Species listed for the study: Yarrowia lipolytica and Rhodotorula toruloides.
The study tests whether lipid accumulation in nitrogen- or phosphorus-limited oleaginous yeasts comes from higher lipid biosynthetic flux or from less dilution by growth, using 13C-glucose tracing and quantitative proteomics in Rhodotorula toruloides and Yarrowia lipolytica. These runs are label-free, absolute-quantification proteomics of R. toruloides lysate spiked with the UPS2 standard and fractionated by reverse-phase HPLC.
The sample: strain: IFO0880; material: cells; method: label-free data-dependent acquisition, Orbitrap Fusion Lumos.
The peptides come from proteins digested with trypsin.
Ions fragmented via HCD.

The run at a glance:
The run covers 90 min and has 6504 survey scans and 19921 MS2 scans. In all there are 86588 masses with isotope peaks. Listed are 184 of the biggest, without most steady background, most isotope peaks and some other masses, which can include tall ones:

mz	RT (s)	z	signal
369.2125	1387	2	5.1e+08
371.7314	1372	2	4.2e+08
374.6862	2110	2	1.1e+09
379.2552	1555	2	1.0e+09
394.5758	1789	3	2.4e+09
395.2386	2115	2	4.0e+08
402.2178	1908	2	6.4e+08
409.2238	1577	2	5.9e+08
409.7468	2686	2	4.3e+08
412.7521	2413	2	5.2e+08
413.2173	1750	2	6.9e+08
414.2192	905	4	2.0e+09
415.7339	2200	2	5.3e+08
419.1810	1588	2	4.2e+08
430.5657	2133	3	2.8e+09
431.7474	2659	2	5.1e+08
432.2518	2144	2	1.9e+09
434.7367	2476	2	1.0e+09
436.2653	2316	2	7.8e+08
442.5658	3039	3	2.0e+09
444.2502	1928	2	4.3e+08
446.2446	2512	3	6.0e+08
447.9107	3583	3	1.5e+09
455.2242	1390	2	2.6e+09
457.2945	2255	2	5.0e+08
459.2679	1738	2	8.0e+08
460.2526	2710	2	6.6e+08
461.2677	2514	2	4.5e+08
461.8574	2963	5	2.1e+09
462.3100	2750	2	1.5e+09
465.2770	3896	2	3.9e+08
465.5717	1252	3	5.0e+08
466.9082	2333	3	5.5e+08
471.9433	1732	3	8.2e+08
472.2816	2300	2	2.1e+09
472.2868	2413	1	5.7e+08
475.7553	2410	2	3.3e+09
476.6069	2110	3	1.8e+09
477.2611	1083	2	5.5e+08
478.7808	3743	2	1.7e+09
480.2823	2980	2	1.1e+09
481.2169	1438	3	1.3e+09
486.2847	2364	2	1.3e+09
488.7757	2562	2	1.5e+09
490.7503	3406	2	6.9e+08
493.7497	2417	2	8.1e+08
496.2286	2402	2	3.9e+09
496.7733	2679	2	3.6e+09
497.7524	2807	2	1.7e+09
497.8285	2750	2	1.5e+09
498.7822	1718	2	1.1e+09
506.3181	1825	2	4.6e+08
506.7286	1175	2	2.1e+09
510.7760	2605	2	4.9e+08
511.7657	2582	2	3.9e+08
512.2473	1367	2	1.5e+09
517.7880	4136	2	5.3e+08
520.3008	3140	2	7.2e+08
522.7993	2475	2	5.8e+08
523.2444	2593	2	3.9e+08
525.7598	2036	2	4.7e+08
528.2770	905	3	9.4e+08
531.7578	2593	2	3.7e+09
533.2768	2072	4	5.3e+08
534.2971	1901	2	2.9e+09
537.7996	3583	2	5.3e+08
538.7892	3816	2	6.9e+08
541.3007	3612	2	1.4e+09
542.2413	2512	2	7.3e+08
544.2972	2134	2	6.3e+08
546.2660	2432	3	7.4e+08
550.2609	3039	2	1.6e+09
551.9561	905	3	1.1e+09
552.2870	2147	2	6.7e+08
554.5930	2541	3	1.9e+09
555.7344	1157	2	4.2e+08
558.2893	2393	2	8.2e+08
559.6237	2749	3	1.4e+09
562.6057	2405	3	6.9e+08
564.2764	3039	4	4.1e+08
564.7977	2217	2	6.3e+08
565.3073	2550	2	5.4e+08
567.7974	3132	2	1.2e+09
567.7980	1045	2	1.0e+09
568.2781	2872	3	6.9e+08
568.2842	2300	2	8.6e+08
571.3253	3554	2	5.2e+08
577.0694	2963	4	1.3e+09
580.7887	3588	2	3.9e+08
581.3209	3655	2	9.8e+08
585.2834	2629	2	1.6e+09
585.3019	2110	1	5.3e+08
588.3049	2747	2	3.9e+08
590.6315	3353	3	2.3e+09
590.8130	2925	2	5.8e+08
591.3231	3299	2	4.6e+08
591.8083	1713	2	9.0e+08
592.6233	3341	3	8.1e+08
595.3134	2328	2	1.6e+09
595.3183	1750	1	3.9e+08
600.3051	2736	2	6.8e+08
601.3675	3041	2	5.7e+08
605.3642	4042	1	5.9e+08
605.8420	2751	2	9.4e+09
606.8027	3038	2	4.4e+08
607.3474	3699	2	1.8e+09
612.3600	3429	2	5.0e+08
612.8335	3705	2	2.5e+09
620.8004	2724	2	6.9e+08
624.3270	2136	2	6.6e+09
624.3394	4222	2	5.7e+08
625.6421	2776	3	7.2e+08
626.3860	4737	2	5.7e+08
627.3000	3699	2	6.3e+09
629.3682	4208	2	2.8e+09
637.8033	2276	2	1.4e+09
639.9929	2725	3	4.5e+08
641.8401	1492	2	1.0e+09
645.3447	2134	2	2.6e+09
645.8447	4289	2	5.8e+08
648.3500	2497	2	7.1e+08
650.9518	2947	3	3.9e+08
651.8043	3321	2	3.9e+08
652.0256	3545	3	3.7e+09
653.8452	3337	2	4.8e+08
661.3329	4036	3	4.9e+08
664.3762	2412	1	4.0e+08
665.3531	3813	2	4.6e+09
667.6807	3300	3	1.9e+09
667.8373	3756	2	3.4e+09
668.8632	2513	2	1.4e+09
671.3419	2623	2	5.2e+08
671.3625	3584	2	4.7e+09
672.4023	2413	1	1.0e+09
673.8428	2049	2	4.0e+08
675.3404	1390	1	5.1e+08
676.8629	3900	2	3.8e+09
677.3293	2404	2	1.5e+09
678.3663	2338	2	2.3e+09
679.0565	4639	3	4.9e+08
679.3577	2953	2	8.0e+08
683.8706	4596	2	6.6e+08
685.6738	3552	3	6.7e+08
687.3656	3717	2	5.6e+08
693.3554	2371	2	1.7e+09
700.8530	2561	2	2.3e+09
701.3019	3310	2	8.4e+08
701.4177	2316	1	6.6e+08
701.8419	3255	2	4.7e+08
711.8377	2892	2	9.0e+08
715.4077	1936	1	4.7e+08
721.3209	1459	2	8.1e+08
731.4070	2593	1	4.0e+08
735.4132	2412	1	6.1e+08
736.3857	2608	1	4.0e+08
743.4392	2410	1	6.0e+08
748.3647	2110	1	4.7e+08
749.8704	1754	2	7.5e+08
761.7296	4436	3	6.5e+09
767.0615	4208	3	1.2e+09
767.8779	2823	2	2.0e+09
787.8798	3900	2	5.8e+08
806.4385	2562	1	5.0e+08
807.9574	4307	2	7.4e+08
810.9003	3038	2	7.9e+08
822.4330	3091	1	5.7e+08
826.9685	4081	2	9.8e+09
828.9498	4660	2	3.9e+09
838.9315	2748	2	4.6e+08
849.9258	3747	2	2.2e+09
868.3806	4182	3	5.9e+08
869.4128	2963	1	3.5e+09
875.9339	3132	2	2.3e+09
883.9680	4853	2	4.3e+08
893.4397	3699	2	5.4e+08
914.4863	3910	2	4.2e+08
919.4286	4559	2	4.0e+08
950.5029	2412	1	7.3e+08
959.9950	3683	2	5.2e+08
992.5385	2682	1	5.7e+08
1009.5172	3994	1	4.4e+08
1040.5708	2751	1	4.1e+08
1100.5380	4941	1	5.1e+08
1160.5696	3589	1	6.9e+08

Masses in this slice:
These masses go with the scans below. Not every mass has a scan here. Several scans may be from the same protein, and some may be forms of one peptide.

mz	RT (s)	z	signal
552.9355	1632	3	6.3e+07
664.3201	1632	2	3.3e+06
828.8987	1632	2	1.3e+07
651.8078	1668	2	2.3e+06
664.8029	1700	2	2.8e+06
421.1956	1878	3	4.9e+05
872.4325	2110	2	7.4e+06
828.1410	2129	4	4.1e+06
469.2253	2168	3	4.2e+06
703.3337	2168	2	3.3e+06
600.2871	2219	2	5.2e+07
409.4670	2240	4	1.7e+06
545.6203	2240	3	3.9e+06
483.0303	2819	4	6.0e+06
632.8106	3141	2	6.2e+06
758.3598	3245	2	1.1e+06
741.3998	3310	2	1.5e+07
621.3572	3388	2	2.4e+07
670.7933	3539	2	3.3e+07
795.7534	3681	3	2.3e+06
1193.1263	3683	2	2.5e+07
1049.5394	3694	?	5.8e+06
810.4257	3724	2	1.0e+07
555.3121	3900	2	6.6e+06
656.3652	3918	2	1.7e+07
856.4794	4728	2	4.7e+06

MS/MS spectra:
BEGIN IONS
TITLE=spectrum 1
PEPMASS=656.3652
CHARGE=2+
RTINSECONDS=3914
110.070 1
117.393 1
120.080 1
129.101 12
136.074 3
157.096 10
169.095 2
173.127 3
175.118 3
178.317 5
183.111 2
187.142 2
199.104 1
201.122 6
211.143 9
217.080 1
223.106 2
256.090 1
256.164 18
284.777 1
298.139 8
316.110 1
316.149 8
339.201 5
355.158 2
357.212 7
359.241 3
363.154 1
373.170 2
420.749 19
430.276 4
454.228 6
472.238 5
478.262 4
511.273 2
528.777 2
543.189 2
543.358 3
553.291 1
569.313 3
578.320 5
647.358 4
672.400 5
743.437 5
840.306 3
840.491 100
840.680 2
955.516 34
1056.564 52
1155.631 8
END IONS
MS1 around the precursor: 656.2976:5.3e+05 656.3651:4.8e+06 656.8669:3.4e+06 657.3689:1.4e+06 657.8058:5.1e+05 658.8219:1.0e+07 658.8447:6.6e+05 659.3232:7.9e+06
Rank 1: GVVTDPAELAALR (99%)
From: Chromatin remodeling complex subunit (AAT19DRAFT_16000, A0A2T0A5F8)
Identified fragments:
840.491	y8
1056.564	y10
955.516	y9
420.749	y8^2
256.164	b3
129.101	a2
157.096	b2
1155.631	y11
316.149	internal-VTD
298.139	internal-PAE
357.212	b4
201.122	internal-VT
454.228	b5-H2O
578.320	y11^2
672.400	y6
339.201	b4-H2O
472.238	b5
743.437	y7
430.276	y4
647.358	precursor-H2O^2
478.262	y9^2
173.127	internal-VT-CO
543.358	y5
175.118	y1
569.313	y11-H2O^2
359.241	y3
183.111	internal-VT-H2O
169.095	internal-PA
217.080	internal-TD

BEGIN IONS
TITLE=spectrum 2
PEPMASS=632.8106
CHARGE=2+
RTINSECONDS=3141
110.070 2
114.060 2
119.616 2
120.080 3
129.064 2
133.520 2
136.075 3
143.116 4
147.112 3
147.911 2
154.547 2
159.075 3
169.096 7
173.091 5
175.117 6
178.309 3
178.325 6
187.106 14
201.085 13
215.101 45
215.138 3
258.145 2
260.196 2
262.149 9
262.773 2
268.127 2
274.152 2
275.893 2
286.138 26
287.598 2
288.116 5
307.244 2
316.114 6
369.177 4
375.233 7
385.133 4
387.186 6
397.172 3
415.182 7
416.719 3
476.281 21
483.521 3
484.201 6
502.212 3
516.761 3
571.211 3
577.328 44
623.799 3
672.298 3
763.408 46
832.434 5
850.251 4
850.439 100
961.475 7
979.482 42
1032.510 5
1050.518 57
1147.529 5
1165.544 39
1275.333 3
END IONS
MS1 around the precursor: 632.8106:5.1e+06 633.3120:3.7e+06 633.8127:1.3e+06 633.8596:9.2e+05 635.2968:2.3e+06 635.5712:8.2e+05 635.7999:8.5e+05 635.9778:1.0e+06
Rank 1: VDAESWTTLSR (99%)
From: HECT-type E3 ubiquitin transferase (FGENESH: predicted gene_14.63, A0A0K3CPM7)
Identified fragments:
850.439	y7
1050.518	y9
763.408	y6
215.101	b2
577.328	y5
979.482	y8
1165.544	y10
286.138	b3
476.281	y4
187.106	a2
201.085	internal-AE
262.149	y2
961.475	y8-H2O
415.182	b4
375.233	y3
175.117	y1
316.114	internal-DAE
484.201	b5-H2O
387.186	a4
1032.510	y9-H2O
832.434	y7-H2O
288.116	internal-AES
1147.529	y10-H2O
173.091	internal-AE-CO
215.138	internal-TL
516.761	y9-H2O^2
397.172	b4-H2O
623.799	precursor-H2O^2
502.212	b5
416.719	y7-H2O^2
258.145	a3
268.127	b3-H2O

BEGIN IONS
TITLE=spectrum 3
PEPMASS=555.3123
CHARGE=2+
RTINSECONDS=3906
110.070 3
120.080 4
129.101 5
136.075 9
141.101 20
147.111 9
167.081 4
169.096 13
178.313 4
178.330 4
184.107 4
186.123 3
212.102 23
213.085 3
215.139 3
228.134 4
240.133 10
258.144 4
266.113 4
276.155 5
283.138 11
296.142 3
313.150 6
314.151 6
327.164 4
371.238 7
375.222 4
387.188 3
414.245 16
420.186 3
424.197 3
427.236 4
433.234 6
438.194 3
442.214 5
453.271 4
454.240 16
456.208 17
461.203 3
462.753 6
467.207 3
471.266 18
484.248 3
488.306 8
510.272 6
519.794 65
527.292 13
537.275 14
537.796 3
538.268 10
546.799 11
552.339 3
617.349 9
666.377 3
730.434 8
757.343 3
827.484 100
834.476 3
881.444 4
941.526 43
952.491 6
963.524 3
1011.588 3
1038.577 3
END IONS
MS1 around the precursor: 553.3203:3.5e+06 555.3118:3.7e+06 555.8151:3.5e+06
Rank 1: APNPLELVEK (99%)
From: Anti-silencing function protein 1 (FGENESH: predicted gene_13.161, A0A0K3CPT7)
Identified fragments:
827.484	y7
519.794	y9^2
941.526	y8
212.102	internal-PN
141.101	a2
471.266	y8^2
414.245	y7^2
169.096	b2
283.138	b3
546.799	precursor-NH3^2
617.349	y5
147.111	y1
488.306	y4
730.434	y6
462.753	y8-NH3^2
276.155	y2
129.101	y1-H2O
184.107	internal-PN-CO
453.271	internal-PLEL
375.222	y3
266.113	b3-NH3
258.144	y2-H2O
552.339	internal-PLELV
1038.577	y9
834.476	b8

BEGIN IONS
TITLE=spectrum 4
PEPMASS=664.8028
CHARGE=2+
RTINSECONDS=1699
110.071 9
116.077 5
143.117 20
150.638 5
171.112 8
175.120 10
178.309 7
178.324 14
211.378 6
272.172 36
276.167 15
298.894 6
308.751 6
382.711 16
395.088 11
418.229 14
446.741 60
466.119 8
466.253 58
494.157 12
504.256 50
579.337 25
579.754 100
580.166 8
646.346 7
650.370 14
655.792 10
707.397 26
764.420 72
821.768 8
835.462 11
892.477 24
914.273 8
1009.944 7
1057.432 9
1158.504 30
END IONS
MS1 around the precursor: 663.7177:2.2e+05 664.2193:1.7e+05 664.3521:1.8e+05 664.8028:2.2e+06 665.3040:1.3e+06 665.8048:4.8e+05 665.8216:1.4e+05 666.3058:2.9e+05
Rank 1: AVC[+47.9847]DGAGGALGHPR (90%)
From: Zinc finger CHCC-type domain-containing protein (AAT19DRAFT_12543, A0A2T0AGK6)
Identified fragments:
579.754	y12^2
764.420	y8
446.741	y10^2
466.253	y4
504.256	y11^2
272.172	y2
1158.504	y12
707.397	y7
579.337	y5
892.477	y10
143.117	a2
382.711	y8^2
650.370	y6
418.229	y9^2
494.157	b5
835.462	y9
395.088	internal-C[+47.9847]DGA
175.120	y1
655.792	precursor-H2O^2
1057.432	b12
110.071	H immonium
171.112	b2

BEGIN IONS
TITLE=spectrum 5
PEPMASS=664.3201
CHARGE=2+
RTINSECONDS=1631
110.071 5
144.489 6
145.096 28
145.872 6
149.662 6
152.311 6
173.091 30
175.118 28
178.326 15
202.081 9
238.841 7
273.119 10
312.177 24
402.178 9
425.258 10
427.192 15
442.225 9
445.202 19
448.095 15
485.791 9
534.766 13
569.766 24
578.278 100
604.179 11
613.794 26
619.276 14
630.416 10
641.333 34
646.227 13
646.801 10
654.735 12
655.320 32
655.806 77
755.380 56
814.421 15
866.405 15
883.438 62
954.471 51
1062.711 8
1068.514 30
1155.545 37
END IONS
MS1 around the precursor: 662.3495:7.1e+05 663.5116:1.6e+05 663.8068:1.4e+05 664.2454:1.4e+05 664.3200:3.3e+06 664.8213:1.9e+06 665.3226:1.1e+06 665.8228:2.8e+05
Rank 1: TASNAQNSELHR (99%)
From: BY PROTMAP: gi|472585579|gb|EMS23130.1| nucleoprotein TPR [Rhodosporidium toruloides NP11] gi|647400737|emb|CDR46462.1| RHTO0S12e04720g1_1 [Rhodosporidium toruloides] (FGENESH: predicted gene_14.70, A0A0K3CLX6)
Identified fragments:
578.278	y10^2
655.806	precursor-NH3^2
883.438	y7
755.380	y6
954.471	y8
1155.545	y10
641.333	y5
655.320	precursor-H2O^2
1068.514	y9
173.091	b2
175.118	y1
145.096	a2
613.794	y11^2
312.177	y2
569.766	y10-NH3^2
445.202	b5
427.192	b5-H2O
866.405	y7-NH3
534.766	y9^2
425.258	y3
273.119	internal-ASN
442.225	y7^2
202.081	internal-SN
110.071	H immonium

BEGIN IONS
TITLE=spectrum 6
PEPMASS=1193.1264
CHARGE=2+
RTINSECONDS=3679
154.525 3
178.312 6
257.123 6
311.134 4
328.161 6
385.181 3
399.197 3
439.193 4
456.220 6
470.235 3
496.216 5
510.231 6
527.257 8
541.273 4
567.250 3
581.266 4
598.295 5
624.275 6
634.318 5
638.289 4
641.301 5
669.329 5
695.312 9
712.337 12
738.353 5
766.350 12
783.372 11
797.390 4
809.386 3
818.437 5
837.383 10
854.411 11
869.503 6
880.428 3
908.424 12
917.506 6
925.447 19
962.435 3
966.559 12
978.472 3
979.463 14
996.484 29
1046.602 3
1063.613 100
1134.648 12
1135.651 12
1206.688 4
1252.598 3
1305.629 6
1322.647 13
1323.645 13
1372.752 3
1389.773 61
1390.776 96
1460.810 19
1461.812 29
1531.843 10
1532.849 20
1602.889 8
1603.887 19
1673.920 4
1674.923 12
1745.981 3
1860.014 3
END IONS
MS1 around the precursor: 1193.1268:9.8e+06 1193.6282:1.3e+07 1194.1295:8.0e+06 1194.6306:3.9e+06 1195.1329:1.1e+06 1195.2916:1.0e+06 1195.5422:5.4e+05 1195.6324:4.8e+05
Rank 1: AQQQANAAAAAPSAAPPPNIDAIVK (99%)
From: BY PROTMAP: gi|472585579|gb|EMS23130.1| nucleoprotein TPR [Rhodosporidium toruloides NP11] gi|647400737|emb|CDR46462.1| RHTO0S12e04720g1_1 [Rhodosporidium toruloides] (FGENESH: predicted gene_14.70, A0A0K3CLX6)
Identified fragments:
1063.613	y10
1390.776	y14+i
1389.773	y14
996.484	b11
1461.812	y15+i
925.447	b10
1460.810	y15
979.463	b11-NH3
1323.645	b15+i
1322.647	b15
712.337	b7
1135.651	y11+i
1134.648	y11
966.559	y9
908.424	b10-NH3
766.350	b8-NH3
783.372	b8
854.411	b9
837.383	b9-NH3
1531.843	y16
695.312	b7-NH3
527.257	b5
1602.889	y17
456.220	b4
624.275	b6-NH3
257.123	internal-QQ
510.231	b5-NH3
328.161	b3
869.503	y8
641.301	b6
634.318	internal-PPPNID
1673.920	y18
439.193	b4-NH3
311.134	b3-NH3
385.181	internal-QQQ
1372.752	y14-NH3
978.472	b11-H2O

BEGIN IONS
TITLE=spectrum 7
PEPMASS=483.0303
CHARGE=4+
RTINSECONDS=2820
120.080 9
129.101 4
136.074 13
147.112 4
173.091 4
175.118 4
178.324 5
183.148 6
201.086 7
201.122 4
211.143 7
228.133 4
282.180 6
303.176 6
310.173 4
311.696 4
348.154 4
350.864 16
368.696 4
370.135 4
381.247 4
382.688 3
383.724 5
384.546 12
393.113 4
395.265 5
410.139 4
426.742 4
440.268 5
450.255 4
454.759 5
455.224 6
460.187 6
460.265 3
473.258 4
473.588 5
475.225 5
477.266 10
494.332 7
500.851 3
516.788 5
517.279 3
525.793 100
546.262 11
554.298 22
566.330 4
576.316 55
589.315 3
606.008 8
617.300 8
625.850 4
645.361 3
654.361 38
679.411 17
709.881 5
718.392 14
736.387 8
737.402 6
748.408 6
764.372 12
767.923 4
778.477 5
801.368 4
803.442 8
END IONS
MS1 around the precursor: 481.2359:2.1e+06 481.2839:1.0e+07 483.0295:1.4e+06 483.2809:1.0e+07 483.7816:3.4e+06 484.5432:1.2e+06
Rank 1: LPLAVQGVTPTHRPSSLR (99%)
From: Uncharacterized protein (FGENESH: predicted gene_9.223, A0A0K3CP98)
Identified fragments:
525.793	y9^2
576.316	y10^2
654.361	y12^2
679.411	b7
350.864	y9^3
718.392	y13^2
384.546	y10^3
477.266	y8^2
606.008	y17^3
803.442	y15^2
211.143	b2
494.332	b5
282.180	internal-PLA
183.148	a2
778.477	b8
516.788	y9-H2O^2
454.759	y17^4
395.265	b4
709.881	y13-NH3^2
201.122	internal-VT
767.923	y14^2
566.330	internal-PLAVQG
228.133	internal-VQ
426.742	y7^2
175.118	y1
625.850	y11^2
381.247	internal-PLAV
517.279	y9-NH3^2
645.361	y12-H2O^2
589.315	internal-PTHRP

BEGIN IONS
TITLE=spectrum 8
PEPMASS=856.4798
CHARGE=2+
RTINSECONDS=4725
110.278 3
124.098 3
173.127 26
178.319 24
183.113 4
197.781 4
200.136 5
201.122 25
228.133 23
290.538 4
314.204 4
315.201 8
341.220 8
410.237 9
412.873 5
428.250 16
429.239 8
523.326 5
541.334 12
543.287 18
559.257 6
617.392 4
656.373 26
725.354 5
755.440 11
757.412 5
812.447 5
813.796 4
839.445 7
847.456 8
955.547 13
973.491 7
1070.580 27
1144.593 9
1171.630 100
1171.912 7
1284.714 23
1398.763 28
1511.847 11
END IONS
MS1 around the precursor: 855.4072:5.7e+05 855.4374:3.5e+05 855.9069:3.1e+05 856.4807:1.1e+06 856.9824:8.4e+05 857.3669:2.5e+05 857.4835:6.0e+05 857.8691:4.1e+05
Rank 1: SIINITDVTVLNNPAK (99%)
From: Anti-silencing function protein 1 (FGENESH: predicted gene_13.161, A0A0K3CPT7)
Identified fragments:
1171.630	y11
1398.763	y13
1070.580	y10
656.373	y6
173.127	a2
201.122	b2
228.133	internal-IN
1284.714	y12
543.287	y5
428.250	b4
955.547	y9
541.334	b5
755.440	y7
1511.847	y14
410.237	b4-H2O
341.220	internal-IIN
315.201	y3
429.239	y4
839.445	b8-NH3
757.412	b7
523.326	b5-H2O
314.204	b3
183.113	b2-H2O

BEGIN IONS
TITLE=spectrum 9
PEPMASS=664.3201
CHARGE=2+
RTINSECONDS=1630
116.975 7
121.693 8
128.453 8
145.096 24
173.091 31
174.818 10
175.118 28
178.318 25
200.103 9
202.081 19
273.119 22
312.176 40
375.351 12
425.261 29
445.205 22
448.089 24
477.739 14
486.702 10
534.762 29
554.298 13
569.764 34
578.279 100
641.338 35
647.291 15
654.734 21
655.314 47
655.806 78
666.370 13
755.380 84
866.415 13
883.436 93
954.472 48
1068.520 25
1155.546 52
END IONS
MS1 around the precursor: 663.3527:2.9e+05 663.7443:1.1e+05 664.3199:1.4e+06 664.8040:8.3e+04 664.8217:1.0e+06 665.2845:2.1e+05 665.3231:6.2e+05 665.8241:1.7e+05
Same precursor as scan 5 and at about the same time. Shared peaks include scan 5's y5, y6, y7, y8, y9, y9^2, y10 and y10^2.
Rank 1: TASNAQNSELHR (99%)
From: BY PROTMAP: gi|472585579|gb|EMS23130.1| nucleoprotein TPR [Rhodosporidium toruloides NP11] gi|647400737|emb|CDR46462.1| RHTO0S12e04720g1_1 [Rhodosporidium toruloides] (FGENESH: predicted gene_14.70, A0A0K3CLX6)
Identified fragments:
578.279	y10^2
883.436	y7
755.380	y6
655.806	precursor-NH3^2
1155.546	y10
954.472	y8
655.314	precursor-H2O^2
312.176	y2
641.338	y5
569.764	y10-NH3^2
173.091	b2
425.261	y3
534.762	y9^2
175.118	y1
1068.520	y9
145.096	a2
273.119	internal-ASN
445.205	b5
202.081	internal-SN
477.739	y8^2
866.415	y7-NH3
554.298	y4
200.103	internal-AQ

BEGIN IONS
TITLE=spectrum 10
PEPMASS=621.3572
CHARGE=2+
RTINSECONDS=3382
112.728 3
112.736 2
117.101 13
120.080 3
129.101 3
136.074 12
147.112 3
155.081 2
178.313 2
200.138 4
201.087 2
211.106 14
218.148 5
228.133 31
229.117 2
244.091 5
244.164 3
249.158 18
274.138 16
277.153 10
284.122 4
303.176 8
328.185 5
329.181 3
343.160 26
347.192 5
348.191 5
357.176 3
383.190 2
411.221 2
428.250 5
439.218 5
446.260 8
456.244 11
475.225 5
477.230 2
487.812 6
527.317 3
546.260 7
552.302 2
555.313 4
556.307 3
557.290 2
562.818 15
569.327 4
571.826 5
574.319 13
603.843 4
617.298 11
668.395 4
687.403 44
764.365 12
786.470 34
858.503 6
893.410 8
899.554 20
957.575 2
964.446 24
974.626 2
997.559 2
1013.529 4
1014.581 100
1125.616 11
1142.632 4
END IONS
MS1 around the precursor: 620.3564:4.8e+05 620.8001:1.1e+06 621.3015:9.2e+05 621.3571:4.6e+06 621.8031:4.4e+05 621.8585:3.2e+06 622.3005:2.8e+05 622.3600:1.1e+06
Rank 1: VQDLVLQVEAK (99%)
From: BY PROTMAP: gi|472585579|gb|EMS23130.1| nucleoprotein TPR [Rhodosporidium toruloides NP11] gi|647400737|emb|CDR46462.1| RHTO0S12e04720g1_1 [Rhodosporidium toruloides] (FGENESH: predicted gene_14.70, A0A0K3CLX6)
Identified fragments:
1014.581	y9
687.403	y6
786.470	y7
228.133	b2
343.160	b3
899.554	y8
562.818	y10-H2O^2
211.106	b2-NH3
574.319	y5
1125.616	y10-NH3
456.244	b4
446.260	y4
218.148	y2
244.091	internal-QD
328.185	internal-DLV
571.826	y10^2
428.250	y4-H2O
439.218	b4-NH3
347.192	y3
200.138	a2
668.395	b6
555.313	b5
1142.632	y10
527.317	a5
147.112	y1
129.101	y1-H2O
357.176	internal-QDL
556.307	y5-H2O
329.181	y3-H2O
997.559	y9-NH3
229.117	internal-DL
201.087	internal-EA
557.290	y5-NH3

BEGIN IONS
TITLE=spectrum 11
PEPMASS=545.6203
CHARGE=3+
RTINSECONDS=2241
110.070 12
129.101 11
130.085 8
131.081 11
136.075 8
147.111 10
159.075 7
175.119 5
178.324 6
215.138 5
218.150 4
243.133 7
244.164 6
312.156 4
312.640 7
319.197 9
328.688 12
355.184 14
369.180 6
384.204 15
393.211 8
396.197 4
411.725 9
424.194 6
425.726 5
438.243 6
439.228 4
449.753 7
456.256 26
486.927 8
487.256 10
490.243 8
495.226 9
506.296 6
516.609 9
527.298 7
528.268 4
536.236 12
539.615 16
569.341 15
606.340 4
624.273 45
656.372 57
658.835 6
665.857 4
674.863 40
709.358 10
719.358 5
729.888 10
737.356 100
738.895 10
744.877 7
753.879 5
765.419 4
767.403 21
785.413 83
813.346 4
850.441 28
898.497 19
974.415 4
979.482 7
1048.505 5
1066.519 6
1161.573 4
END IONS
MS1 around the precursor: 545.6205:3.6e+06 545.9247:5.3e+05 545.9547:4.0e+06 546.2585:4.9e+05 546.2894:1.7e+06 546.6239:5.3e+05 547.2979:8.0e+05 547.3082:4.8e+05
Rank 1: SAQHAELLESIHTAK (99%)
From: BY PROTMAP: gi|472585579|gb|EMS23130.1| nucleoprotein TPR [Rhodosporidium toruloides NP11] gi|647400737|emb|CDR46462.1| RHTO0S12e04720g1_1 [Rhodosporidium toruloides] (FGENESH: predicted gene_14.70, A0A0K3CLX6)
Identified fragments:
737.356	b7
785.413	y7
656.372	y6
624.273	b6
674.863	y12^2
850.441	b8
456.256	y4
767.403	y7-H2O
898.497	y8
539.615	precursor-H2O^3
569.341	y5
384.204	y7-H2O^2
328.688	y6^2
110.070	H immonium
129.101	y1-H2O
131.081	a2
709.358	b13^2
147.111	y1
738.895	y13^2
729.888	y13-H2O^2
495.226	b5
319.197	y3
516.609	y14^3
490.243	b9^2
130.085	y1-NH3
393.211	y7^2
979.482	b9
449.753	y8^2
744.877	b14^2
159.075	b2
243.133	internal-EL
312.640	b6^2
424.194	b4
369.180	b7^2
1066.519	b10
658.835	b12^2
438.243	y4-H2O
506.296	y9^2
425.726	b8^2
1048.505	b10-H2O
215.138	internal-EL-CO
218.150	y2
1161.573	b11-H2O
439.228	y4-NH3
606.340	y11^2
396.197	a4
665.857	y12-H2O^2

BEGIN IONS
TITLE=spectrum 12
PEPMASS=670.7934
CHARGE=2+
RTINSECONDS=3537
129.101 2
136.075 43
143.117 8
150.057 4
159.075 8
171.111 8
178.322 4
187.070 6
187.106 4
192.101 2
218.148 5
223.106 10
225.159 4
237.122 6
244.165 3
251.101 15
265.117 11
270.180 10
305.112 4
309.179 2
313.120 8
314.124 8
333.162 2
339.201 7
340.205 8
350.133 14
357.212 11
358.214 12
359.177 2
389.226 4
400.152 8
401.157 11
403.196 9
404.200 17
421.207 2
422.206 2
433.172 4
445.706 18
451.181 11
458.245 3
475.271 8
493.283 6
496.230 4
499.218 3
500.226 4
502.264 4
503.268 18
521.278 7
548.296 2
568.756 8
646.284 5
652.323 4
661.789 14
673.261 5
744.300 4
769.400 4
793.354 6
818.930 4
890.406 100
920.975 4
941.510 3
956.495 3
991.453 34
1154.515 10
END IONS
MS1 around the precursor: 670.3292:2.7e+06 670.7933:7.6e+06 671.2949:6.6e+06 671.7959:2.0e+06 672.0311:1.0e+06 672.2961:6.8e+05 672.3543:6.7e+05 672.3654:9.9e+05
Rank 1: DAYTPFC[+125.0477]AEAK (99%)
From: Protein phosphatase (AAT19DRAFT_15654, A0A2T0A7V8)
Identified fragments:
890.406	y7
136.075	Y immonium
991.453	y8
445.706	y7^2
661.789	precursor-H2O^2
350.133	b3
451.181	b4
265.117	internal-YT
1154.515	y9
568.756	y9-H2O^2
159.075	a2
187.070	b2
237.122	internal-YT-CO
793.354	y6
646.284	y5
218.148	y2
673.261	internal-PFC[+125.0477]AE
433.172	b4-H2O
744.300	internal-PFC[+125.0477]AEA
496.230	y8^2
129.101	y1-H2O

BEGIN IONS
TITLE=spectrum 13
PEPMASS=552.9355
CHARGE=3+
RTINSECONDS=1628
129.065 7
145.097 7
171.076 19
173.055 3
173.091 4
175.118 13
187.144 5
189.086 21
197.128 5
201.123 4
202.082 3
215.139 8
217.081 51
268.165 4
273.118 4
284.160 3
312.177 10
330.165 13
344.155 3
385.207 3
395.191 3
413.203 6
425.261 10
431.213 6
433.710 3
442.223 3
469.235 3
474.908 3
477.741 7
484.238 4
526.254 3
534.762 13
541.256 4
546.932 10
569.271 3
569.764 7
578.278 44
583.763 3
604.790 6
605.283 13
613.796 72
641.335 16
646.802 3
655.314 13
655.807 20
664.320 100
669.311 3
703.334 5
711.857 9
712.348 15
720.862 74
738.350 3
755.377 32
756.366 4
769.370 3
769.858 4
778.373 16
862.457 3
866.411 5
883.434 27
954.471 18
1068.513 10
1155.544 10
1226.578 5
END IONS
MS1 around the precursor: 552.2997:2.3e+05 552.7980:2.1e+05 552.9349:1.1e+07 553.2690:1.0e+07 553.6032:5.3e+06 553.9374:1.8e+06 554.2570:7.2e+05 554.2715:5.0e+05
Compared with scan 5, this peptide measures about 329.16 Da heavier. The two peak together, so the shorter may have broken off the longer in the ion source. Recurring here: scan 5's y7, y7^2, y8, y9, y9^2, y10, y10^2 and y11^2.
Rank 1: TDLTASNAQNSELHR (99%)
From: BY PROTMAP: gi|472585579|gb|EMS23130.1| nucleoprotein TPR [Rhodosporidium toruloides NP11] gi|647400737|emb|CDR46462.1| RHTO0S12e04720g1_1 [Rhodosporidium toruloides] (FGENESH: predicted gene_14.70, A0A0K3CLX6)
Identified fragments:
664.320	y12^2
720.862	y13^2
613.796	y11^2
217.081	b2
578.278	y10^2
755.377	y6
883.434	y7
189.086	a2
655.807	y12-NH3^2
954.471	y8
641.335	y5
778.373	y14^2
712.348	y13-NH3^2
605.283	y11-NH3^2
655.314	y12-H2O^2
330.165	b3
175.118	y1
534.762	y9^2
312.177	y2
425.261	y3
1155.544	y10
546.932	precursor-H2O^3
1068.513	y9
711.857	y13-H2O^2
215.139	internal-LT
569.764	y10-NH3^2
477.741	y8^2
145.097	internal-TA-CO
431.213	b4
413.203	b4-H2O
604.790	y11-H2O^2
1226.578	y11
866.411	y7-NH3
197.128	internal-LT-H2O
187.144	internal-LT-CO
273.118	internal-ASN
484.238	b5-H2O
173.091	internal-TA
769.858	y14-NH3^2
569.271	y10-H2O^2
738.350	y6-NH3
433.710	y7-NH3^2
202.082	internal-SN
344.155	internal-ASNA
526.254	y9-NH3^2
442.223	y7^2
769.370	y14-H2O^2

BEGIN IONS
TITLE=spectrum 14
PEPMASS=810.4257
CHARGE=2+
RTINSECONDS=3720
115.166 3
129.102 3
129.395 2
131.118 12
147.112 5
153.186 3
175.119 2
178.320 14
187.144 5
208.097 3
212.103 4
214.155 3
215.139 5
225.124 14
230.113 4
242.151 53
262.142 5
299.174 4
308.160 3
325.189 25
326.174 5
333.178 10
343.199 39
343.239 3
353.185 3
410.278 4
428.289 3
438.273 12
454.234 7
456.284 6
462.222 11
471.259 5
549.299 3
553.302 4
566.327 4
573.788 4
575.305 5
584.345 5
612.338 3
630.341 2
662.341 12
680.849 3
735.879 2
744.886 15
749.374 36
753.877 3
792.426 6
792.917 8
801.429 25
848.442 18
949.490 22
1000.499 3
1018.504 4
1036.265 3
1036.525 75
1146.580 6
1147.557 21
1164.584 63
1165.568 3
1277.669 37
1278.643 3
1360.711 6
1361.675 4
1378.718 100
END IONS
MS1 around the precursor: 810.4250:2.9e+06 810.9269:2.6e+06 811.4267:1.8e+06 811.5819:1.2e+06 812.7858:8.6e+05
Rank 1: IQTLQSTVSSLEADK (99%)
From: BY PROTMAP: gi|472585579|gb|EMS23130.1| nucleoprotein TPR [Rhodosporidium toruloides NP11] gi|647400737|emb|CDR46462.1| RHTO0S12e04720g1_1 [Rhodosporidium toruloides] (FGENESH: predicted gene_14.70, A0A0K3CLX6)
Identified fragments:
1378.718	y13
1036.525	y10
1164.584	y11
242.151	b2
343.199	b3
1277.669	y12
749.374	y7
801.429	precursor-H2O^2
325.189	b3-H2O
949.490	y9
1147.557	y11-NH3
848.442	y8
744.886	y14-H2O^2
225.124	b2-NH3
662.341	y6
438.273	b4-H2O
462.222	y4
333.178	y3
1146.580	y11-H2O
456.284	b4
1360.711	y13-H2O
262.142	y2
215.139	internal-TL
147.112	y1
584.345	b5
187.144	internal-TL-CO
326.174	b3-NH3
575.305	y5
471.259	internal-QTLQ
573.788	y11-H2O^2
1018.504	y10-H2O
230.113	internal-QT
212.103	internal-QT-H2O
566.327	b5-H2O
1361.675	y13-NH3
214.155	a2
428.289	a4
680.849	y13-H2O^2
129.102	y1-H2O

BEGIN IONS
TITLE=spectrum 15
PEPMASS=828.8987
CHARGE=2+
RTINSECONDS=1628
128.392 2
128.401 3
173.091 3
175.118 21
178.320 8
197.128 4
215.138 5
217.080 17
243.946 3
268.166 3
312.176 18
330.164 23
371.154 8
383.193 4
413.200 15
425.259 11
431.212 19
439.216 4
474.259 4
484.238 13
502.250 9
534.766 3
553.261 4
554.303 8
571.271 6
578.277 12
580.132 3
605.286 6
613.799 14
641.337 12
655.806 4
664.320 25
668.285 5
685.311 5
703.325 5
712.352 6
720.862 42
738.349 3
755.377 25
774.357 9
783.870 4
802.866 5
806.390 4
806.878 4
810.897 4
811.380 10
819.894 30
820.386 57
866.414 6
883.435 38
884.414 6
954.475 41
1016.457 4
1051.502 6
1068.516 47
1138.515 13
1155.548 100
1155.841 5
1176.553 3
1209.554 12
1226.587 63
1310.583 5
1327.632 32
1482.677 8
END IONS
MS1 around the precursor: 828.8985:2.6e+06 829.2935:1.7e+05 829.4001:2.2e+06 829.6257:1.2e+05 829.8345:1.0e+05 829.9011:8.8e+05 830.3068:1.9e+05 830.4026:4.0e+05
Same neutral mass as scan 13, at another charge and at about the same time. Shared peaks include that scan's y9, y9^2, y10, y10^2, y11, y11^2, y12^2 and y13^2.
Rank 1: TDLTASNAQNSELHR (99%)
From: BY PROTMAP: gi|472585579|gb|EMS23130.1| nucleoprotein TPR [Rhodosporidium toruloides NP11] gi|647400737|emb|CDR46462.1| RHTO0S12e04720g1_1 [Rhodosporidium toruloides] (FGENESH: predicted gene_14.70, A0A0K3CLX6)
Identified fragments:
1155.548	y10
1226.587	y11
820.386	precursor-NH3^2
1068.516	y9
720.862	y13^2
954.475	y8
883.435	y7
1327.632	y12
819.894	precursor-H2O^2
755.377	y6
664.320	y12^2
330.164	b3
175.118	y1
431.212	b4
312.176	y2
217.080	b2
413.200	b4-H2O
613.799	y11^2
484.238	b5-H2O
1138.515	y10-NH3
578.277	y10^2
641.337	y5
1209.554	y11-NH3
425.259	y3
774.357	b8
502.250	b5
554.303	y4
1482.677	b14
712.352	y13-NH3^2
866.414	y7-NH3
1051.502	y9-NH3
571.271	b6-H2O
605.286	y11-NH3^2
884.414	b9-H2O
703.325	b7
215.138	internal-LT
685.311	b7-H2O
655.806	y12-NH3^2
1016.457	b10
197.128	internal-LT-H2O
534.766	y9^2
738.349	y6-NH3
173.091	internal-TA

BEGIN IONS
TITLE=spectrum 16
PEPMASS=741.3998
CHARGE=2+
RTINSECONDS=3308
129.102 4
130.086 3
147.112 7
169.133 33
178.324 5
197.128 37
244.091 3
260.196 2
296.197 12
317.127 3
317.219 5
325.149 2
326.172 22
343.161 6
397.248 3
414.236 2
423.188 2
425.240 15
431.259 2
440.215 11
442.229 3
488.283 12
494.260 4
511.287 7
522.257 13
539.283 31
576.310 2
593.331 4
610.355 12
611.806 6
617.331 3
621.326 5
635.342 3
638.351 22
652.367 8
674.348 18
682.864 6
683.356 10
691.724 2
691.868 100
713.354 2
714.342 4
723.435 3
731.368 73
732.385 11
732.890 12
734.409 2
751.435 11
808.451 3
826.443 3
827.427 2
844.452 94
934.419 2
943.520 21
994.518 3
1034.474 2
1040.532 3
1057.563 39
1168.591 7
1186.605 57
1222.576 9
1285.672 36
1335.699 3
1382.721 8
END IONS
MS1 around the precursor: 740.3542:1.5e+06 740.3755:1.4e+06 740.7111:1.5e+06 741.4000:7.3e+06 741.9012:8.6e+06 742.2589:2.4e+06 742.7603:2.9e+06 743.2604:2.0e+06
Rank 1: VPVENVLGGEGNGLK (99%)
From: RHTO0S04e12332g1_1 (RHTO0S_04e12332g, A0A061AQV2)
Identified fragments:
691.868	y14^2
844.452	y9
731.368	y8
1186.605	y12
1057.563	y11
197.128	b2
1285.672	y13
169.133	a2
539.283	b5
326.172	internal-PVE
638.351	b6
943.520	y10
674.348	y7
425.240	b4
522.257	b5-NH3
296.197	b3
488.283	y5
732.890	precursor-NH3^2
610.355	a6
751.435	b7
440.215	internal-PVEN
683.356	y14-NH3^2
652.367	internal-PVENVL
1382.721	y14
1168.591	y12-H2O
147.112	y1
511.287	a5
343.161	internal-VEN
682.864	y14-H2O^2
317.219	y3
621.326	b6-NH3
129.102	y1-H2O
714.342	y8-NH3
617.331	y6
1040.532	y11-NH3
994.518	b10
244.091	internal-EN
826.443	y9-H2O
442.229	internal-VENV
723.435	a7
1335.699	b14
130.086	y1-NH3
808.451	b8
431.259	y4
260.196	y2
827.427	y9-NH3
325.149	internal-VEN-H2O
713.354	y8-H2O
734.409	b7-NH3
414.236	y4-NH3

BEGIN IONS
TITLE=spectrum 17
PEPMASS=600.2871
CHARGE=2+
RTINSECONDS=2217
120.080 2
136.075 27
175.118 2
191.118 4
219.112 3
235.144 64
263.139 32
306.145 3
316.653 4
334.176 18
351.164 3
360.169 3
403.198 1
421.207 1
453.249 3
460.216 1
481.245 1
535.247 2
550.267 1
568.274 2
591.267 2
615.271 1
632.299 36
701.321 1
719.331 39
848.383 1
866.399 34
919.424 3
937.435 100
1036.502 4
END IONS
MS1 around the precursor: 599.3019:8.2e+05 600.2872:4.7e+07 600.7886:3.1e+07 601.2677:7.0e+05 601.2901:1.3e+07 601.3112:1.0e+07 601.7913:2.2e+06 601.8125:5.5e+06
Rank 1: none found

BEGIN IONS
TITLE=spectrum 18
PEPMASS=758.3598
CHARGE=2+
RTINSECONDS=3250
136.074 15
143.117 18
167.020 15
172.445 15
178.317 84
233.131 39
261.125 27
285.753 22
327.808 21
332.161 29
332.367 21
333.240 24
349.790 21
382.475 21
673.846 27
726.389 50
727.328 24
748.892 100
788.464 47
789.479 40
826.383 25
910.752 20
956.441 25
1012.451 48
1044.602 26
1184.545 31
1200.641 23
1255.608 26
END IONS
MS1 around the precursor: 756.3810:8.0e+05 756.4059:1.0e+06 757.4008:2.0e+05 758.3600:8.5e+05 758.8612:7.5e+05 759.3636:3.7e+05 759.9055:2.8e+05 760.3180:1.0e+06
Rank 1: M[+15.9949]LAEVQANFDAYK (90%)
From: BY PROTMAP: gi|472585579|gb|EMS23130.1| nucleoprotein TPR [Rhodosporidium toruloides NP11] gi|647400737|emb|CDR46462.1| RHTO0S12e04720g1_1 [Rhodosporidium toruloides] (FGENESH: predicted gene_14.70, A0A0K3CLX6)
Identified fragments:
233.131	a2
1184.545	y10
332.161	b3
261.125	b2
1255.608	y11
956.441	y8
136.074	Y immonium

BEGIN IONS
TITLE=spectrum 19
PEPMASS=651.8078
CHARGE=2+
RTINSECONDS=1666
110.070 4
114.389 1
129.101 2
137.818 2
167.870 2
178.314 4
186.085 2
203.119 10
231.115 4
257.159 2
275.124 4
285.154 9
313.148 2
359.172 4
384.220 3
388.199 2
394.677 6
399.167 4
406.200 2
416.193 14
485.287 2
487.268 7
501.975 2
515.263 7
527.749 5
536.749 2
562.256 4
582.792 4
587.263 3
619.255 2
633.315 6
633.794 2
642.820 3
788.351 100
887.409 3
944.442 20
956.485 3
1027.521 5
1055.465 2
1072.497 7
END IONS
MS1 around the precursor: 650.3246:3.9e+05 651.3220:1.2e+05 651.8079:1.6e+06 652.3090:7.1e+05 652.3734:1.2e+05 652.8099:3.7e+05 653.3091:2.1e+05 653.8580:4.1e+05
Rank 1: MVQGVPEGEGSGR (90%)
From: Protein phosphatase (AAT19DRAFT_15654, A0A2T0A7V8)
Identified fragments:
788.351	y8
944.442	y10
416.193	b4
203.119	a2
285.154	internal-VQG
515.263	b5
487.268	a5
1072.497	y11
394.677	y8^2
527.749	y11-H2O^2
359.172	b3
562.256	y6
231.115	b2
399.167	b4-NH3
384.220	internal-VQGV
887.409	y9
536.749	y11^2
1055.465	y11-NH3
186.085	internal-QG
388.199	a4

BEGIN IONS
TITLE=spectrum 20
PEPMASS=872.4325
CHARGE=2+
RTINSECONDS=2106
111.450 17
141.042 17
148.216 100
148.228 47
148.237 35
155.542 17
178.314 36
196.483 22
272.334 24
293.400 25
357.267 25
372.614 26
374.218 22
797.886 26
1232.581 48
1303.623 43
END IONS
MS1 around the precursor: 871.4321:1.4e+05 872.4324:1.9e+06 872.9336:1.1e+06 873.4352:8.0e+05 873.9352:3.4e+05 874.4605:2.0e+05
Rank 1: AQQIAGGTQLSEADAQR (60%)
From: Chromatin remodeling complex subunit (AAT19DRAFT_16000, A0A2T0A5F8), if the peptide is right
Identified fragments:
1232.581	y12
1303.623	y13
374.218	y3

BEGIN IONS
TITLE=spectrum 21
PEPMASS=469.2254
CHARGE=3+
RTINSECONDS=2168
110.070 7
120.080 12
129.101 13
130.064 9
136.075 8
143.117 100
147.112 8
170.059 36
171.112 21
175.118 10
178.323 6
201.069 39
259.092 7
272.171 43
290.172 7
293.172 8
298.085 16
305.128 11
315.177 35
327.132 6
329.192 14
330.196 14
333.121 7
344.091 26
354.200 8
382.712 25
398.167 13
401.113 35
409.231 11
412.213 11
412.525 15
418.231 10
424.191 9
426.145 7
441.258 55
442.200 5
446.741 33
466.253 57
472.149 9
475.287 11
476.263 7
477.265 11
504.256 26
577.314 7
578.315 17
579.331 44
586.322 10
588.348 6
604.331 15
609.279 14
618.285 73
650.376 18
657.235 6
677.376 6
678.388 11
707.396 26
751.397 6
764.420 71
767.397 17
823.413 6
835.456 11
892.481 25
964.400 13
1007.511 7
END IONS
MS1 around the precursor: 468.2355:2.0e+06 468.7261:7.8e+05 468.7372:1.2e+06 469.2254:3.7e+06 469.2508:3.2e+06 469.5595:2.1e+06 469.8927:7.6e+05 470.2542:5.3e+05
Compared with scan 4, the neutral mass is about 77.06 Da heavier. Shared peaks include that scan's y7, y8, y8^2, y9, y9^2, y10, y10^2 and y11^2. Moved by the same mass, divided by the ion's charge: that scan's y12^2 to 618.285.
Rank 1: AVC[+125.0477]DGAGGALGHPR (99%)
From: Zinc finger CHCC-type domain-containing protein (AAT19DRAFT_12543, A0A2T0AGK6)
Identified fragments:
143.117	a2
618.285	y12^2
764.420	y8
466.253	y4
579.331	y5
272.171	y2
401.113	internal-C[+125.0477]DG
446.741	y10^2
504.256	y11^2
707.396	y7
344.091	internal-C[+125.0477]D
892.481	y10
382.712	y8^2
171.112	b2
650.376	y6
412.525	y12^3
609.279	y12-H2O^2
835.456	y9
409.231	y3
418.231	y9^2
175.118	y1
472.149	internal-C[+125.0477]DGA
354.200	y7^2
110.070	H immonium
1007.511	y11
290.172	y5^2

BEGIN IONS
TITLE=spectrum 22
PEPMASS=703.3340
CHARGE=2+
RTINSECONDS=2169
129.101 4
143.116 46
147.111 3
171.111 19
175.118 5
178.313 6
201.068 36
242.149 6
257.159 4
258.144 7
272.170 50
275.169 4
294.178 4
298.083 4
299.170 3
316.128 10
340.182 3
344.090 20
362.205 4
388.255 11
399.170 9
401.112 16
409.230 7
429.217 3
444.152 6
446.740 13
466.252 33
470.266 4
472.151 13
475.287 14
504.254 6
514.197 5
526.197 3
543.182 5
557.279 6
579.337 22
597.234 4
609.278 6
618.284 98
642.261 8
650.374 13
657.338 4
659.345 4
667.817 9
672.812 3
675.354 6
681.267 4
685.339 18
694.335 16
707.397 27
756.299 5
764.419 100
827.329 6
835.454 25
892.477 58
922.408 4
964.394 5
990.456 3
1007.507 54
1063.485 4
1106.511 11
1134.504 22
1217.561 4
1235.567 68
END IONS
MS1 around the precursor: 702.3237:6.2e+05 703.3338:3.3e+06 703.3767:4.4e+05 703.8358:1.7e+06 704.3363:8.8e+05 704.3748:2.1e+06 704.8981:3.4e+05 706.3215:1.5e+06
Same neutral mass as scan 21, at another charge and at about the same time. The peaks in common include that scan's y7, y8, y9, y10, y10^2, y11, y11^2 and y12^2.
Rank 1: AVC[+125.0477]DGAGGALGHPR (99%)
From: Zinc finger CHCC-type domain-containing protein (AAT19DRAFT_12543, A0A2T0AGK6)
Identified fragments:
764.419	y8
618.284	y12^2
1235.567	y12
892.477	y10
1007.507	y11
272.170	y2
143.116	a2
466.252	y4
707.397	y7
835.454	y9
579.337	y5
1134.504	b12
344.090	internal-C[+125.0477]D
171.111	b2
401.112	internal-C[+125.0477]DG
694.335	precursor-H2O^2
650.374	y6
446.740	y10^2
472.151	internal-C[+125.0477]DGA
1106.511	a12
667.817	y13^2
399.170	b3
642.261	b6
409.230	y3
504.254	y11^2
609.278	y12-H2O^2
827.329	b9
242.149	internal-GAL
175.118	y1
756.299	b8
514.197	b4
681.267	b7-H2O
922.408	b10-H2O
1217.561	y12-H2O
299.170	internal-GGAL

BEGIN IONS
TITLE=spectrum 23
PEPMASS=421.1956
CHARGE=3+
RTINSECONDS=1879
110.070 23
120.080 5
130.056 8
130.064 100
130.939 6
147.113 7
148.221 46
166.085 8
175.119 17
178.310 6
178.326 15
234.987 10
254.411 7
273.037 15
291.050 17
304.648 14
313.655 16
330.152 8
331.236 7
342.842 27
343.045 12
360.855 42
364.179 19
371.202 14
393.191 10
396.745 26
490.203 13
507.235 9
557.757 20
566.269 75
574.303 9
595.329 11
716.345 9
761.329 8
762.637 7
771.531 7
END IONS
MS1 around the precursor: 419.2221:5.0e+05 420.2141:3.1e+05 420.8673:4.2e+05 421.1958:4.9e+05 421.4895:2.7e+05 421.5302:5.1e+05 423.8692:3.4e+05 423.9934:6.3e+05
Rank 1: unassigned

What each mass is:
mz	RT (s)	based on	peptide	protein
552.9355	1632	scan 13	TDLTASNAQNSELHR	BY PROTMAP: gi|472585579|gb|EMS23130.1| nucleoprotein TPR [Rhodosporidium toruloides NP11] gi|647400737|emb|CDR46462.1| RHTO0S12e04720g1_1 [Rhodosporidium toruloides] (A0A0K3CLX6)
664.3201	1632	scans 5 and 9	TASNAQNSELHR	BY PROTMAP: gi|472585579|gb|EMS23130.1| nucleoprotein TPR [Rhodosporidium toruloides NP11] gi|647400737|emb|CDR46462.1| RHTO0S12e04720g1_1 [Rhodosporidium toruloides] (A0A0K3CLX6)
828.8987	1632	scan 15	TDLTASNAQNSELHR	BY PROTMAP: gi|472585579|gb|EMS23130.1| nucleoprotein TPR [Rhodosporidium toruloides NP11] gi|647400737|emb|CDR46462.1| RHTO0S12e04720g1_1 [Rhodosporidium toruloides] (A0A0K3CLX6)
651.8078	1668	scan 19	MVQGVPEGEGSGR	Protein phosphatase (A0A2T0A7V8)
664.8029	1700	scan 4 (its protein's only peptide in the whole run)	AVC[+47.9847]DGAGGALGHPR	Zinc finger CHCC-type domain-containing protein (A0A2T0AGK6) (rests on one peptide)
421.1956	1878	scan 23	unassigned	-
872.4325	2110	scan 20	AQQIAGGTQLSEADAQR (uncertain)	Chromatin remodeling complex subunit (A0A2T0A5F8), if the peptide is right
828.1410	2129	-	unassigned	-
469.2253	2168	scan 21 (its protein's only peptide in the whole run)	AVC[+125.0477]DGAGGALGHPR	Zinc finger CHCC-type domain-containing protein (A0A2T0AGK6) (rests on one peptide)
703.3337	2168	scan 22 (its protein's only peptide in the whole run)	AVC[+125.0477]DGAGGALGHPR	Zinc finger CHCC-type domain-containing protein (A0A2T0AGK6) (rests on one peptide)
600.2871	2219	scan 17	unassigned	-
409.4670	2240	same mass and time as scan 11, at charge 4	SAQHAELLESIHTAK	BY PROTMAP: gi|472585579|gb|EMS23130.1| nucleoprotein TPR [Rhodosporidium toruloides NP11] gi|647400737|emb|CDR46462.1| RHTO0S12e04720g1_1 [Rhodosporidium toruloides] (A0A0K3CLX6)
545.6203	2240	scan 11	SAQHAELLESIHTAK	BY PROTMAP: gi|472585579|gb|EMS23130.1| nucleoprotein TPR [Rhodosporidium toruloides NP11] gi|647400737|emb|CDR46462.1| RHTO0S12e04720g1_1 [Rhodosporidium toruloides] (A0A0K3CLX6)
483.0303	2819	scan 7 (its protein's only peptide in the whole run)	LPLAVQGVTPTHRPSSLR	Uncharacterized protein (A0A0K3CP98) (rests on one peptide)
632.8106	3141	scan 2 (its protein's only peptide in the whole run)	VDAESWTTLSR	HECT-type E3 ubiquitin transferase (A0A0K3CPM7) (rests on one peptide)
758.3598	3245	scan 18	M[+15.9949]LAEVQANFDAYK	BY PROTMAP: gi|472585579|gb|EMS23130.1| nucleoprotein TPR [Rhodosporidium toruloides NP11] gi|647400737|emb|CDR46462.1| RHTO0S12e04720g1_1 [Rhodosporidium toruloides] (A0A0K3CLX6)
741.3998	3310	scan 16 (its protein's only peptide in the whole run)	VPVENVLGGEGNGLK	RHTO0S04e12332g1_1 (A0A061AQV2) (rests on one peptide)
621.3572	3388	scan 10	VQDLVLQVEAK	BY PROTMAP: gi|472585579|gb|EMS23130.1| nucleoprotein TPR [Rhodosporidium toruloides NP11] gi|647400737|emb|CDR46462.1| RHTO0S12e04720g1_1 [Rhodosporidium toruloides] (A0A0K3CLX6)
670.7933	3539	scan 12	DAYTPFC[+125.0477]AEAK	Protein phosphatase (A0A2T0A7V8)
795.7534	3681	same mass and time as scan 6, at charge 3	AQQQANAAAAAPSAAPPPNIDAIVK	BY PROTMAP: gi|472585579|gb|EMS23130.1| nucleoprotein TPR [Rhodosporidium toruloides NP11] gi|647400737|emb|CDR46462.1| RHTO0S12e04720g1_1 [Rhodosporidium toruloides] (A0A0K3CLX6)
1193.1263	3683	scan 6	AQQQANAAAAAPSAAPPPNIDAIVK	BY PROTMAP: gi|472585579|gb|EMS23130.1| nucleoprotein TPR [Rhodosporidium toruloides NP11] gi|647400737|emb|CDR46462.1| RHTO0S12e04720g1_1 [Rhodosporidium toruloides] (A0A0K3CLX6)
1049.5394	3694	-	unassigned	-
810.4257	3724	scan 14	IQTLQSTVSSLEADK	BY PROTMAP: gi|472585579|gb|EMS23130.1| nucleoprotein TPR [Rhodosporidium toruloides NP11] gi|647400737|emb|CDR46462.1| RHTO0S12e04720g1_1 [Rhodosporidium toruloides] (A0A0K3CLX6)
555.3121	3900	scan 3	APNPLELVEK	Anti-silencing function protein 1 (A0A0K3CPT7)
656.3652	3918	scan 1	GVVTDPAELAALR	Chromatin remodeling complex subunit (A0A2T0A5F8)
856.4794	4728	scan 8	SIINITDVTVLNNPAK	Anti-silencing function protein 1 (A0A0K3CPT7)

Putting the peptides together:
- Scans 3 and 8: 2 peptides of Anti-silencing function protein 1 (FGENESH: predicted gene_13.161, A0A0K3CPT7). These scans cover residues 2-17 and 141-150 of its 213 residues.
- Scans 5, 6, 9, 10, 11, 13, 14, 15 and 18: 7 peptides of BY PROTMAP: gi|472585579|gb|EMS23130.1| nucleoprotein TPR [Rhodosporidium toruloides NP11] gi|647400737|emb|CDR46462.1| RHTO0S12e04720g1_1 [Rhodosporidium toruloides] (FGENESH: predicted gene_14.70, A0A0K3CLX6). These scans cover residues 160-174, 641-653, 878-888, 988-1002, 1243-1257 and 1688-1712 of its 1950 residues.
- Scans 12 and 19: 2 peptides of Protein phosphatase (AAT19DRAFT_15654, A0A2T0A7V8). These scans cover residues 128-140 and 402-412 of its 445 residues.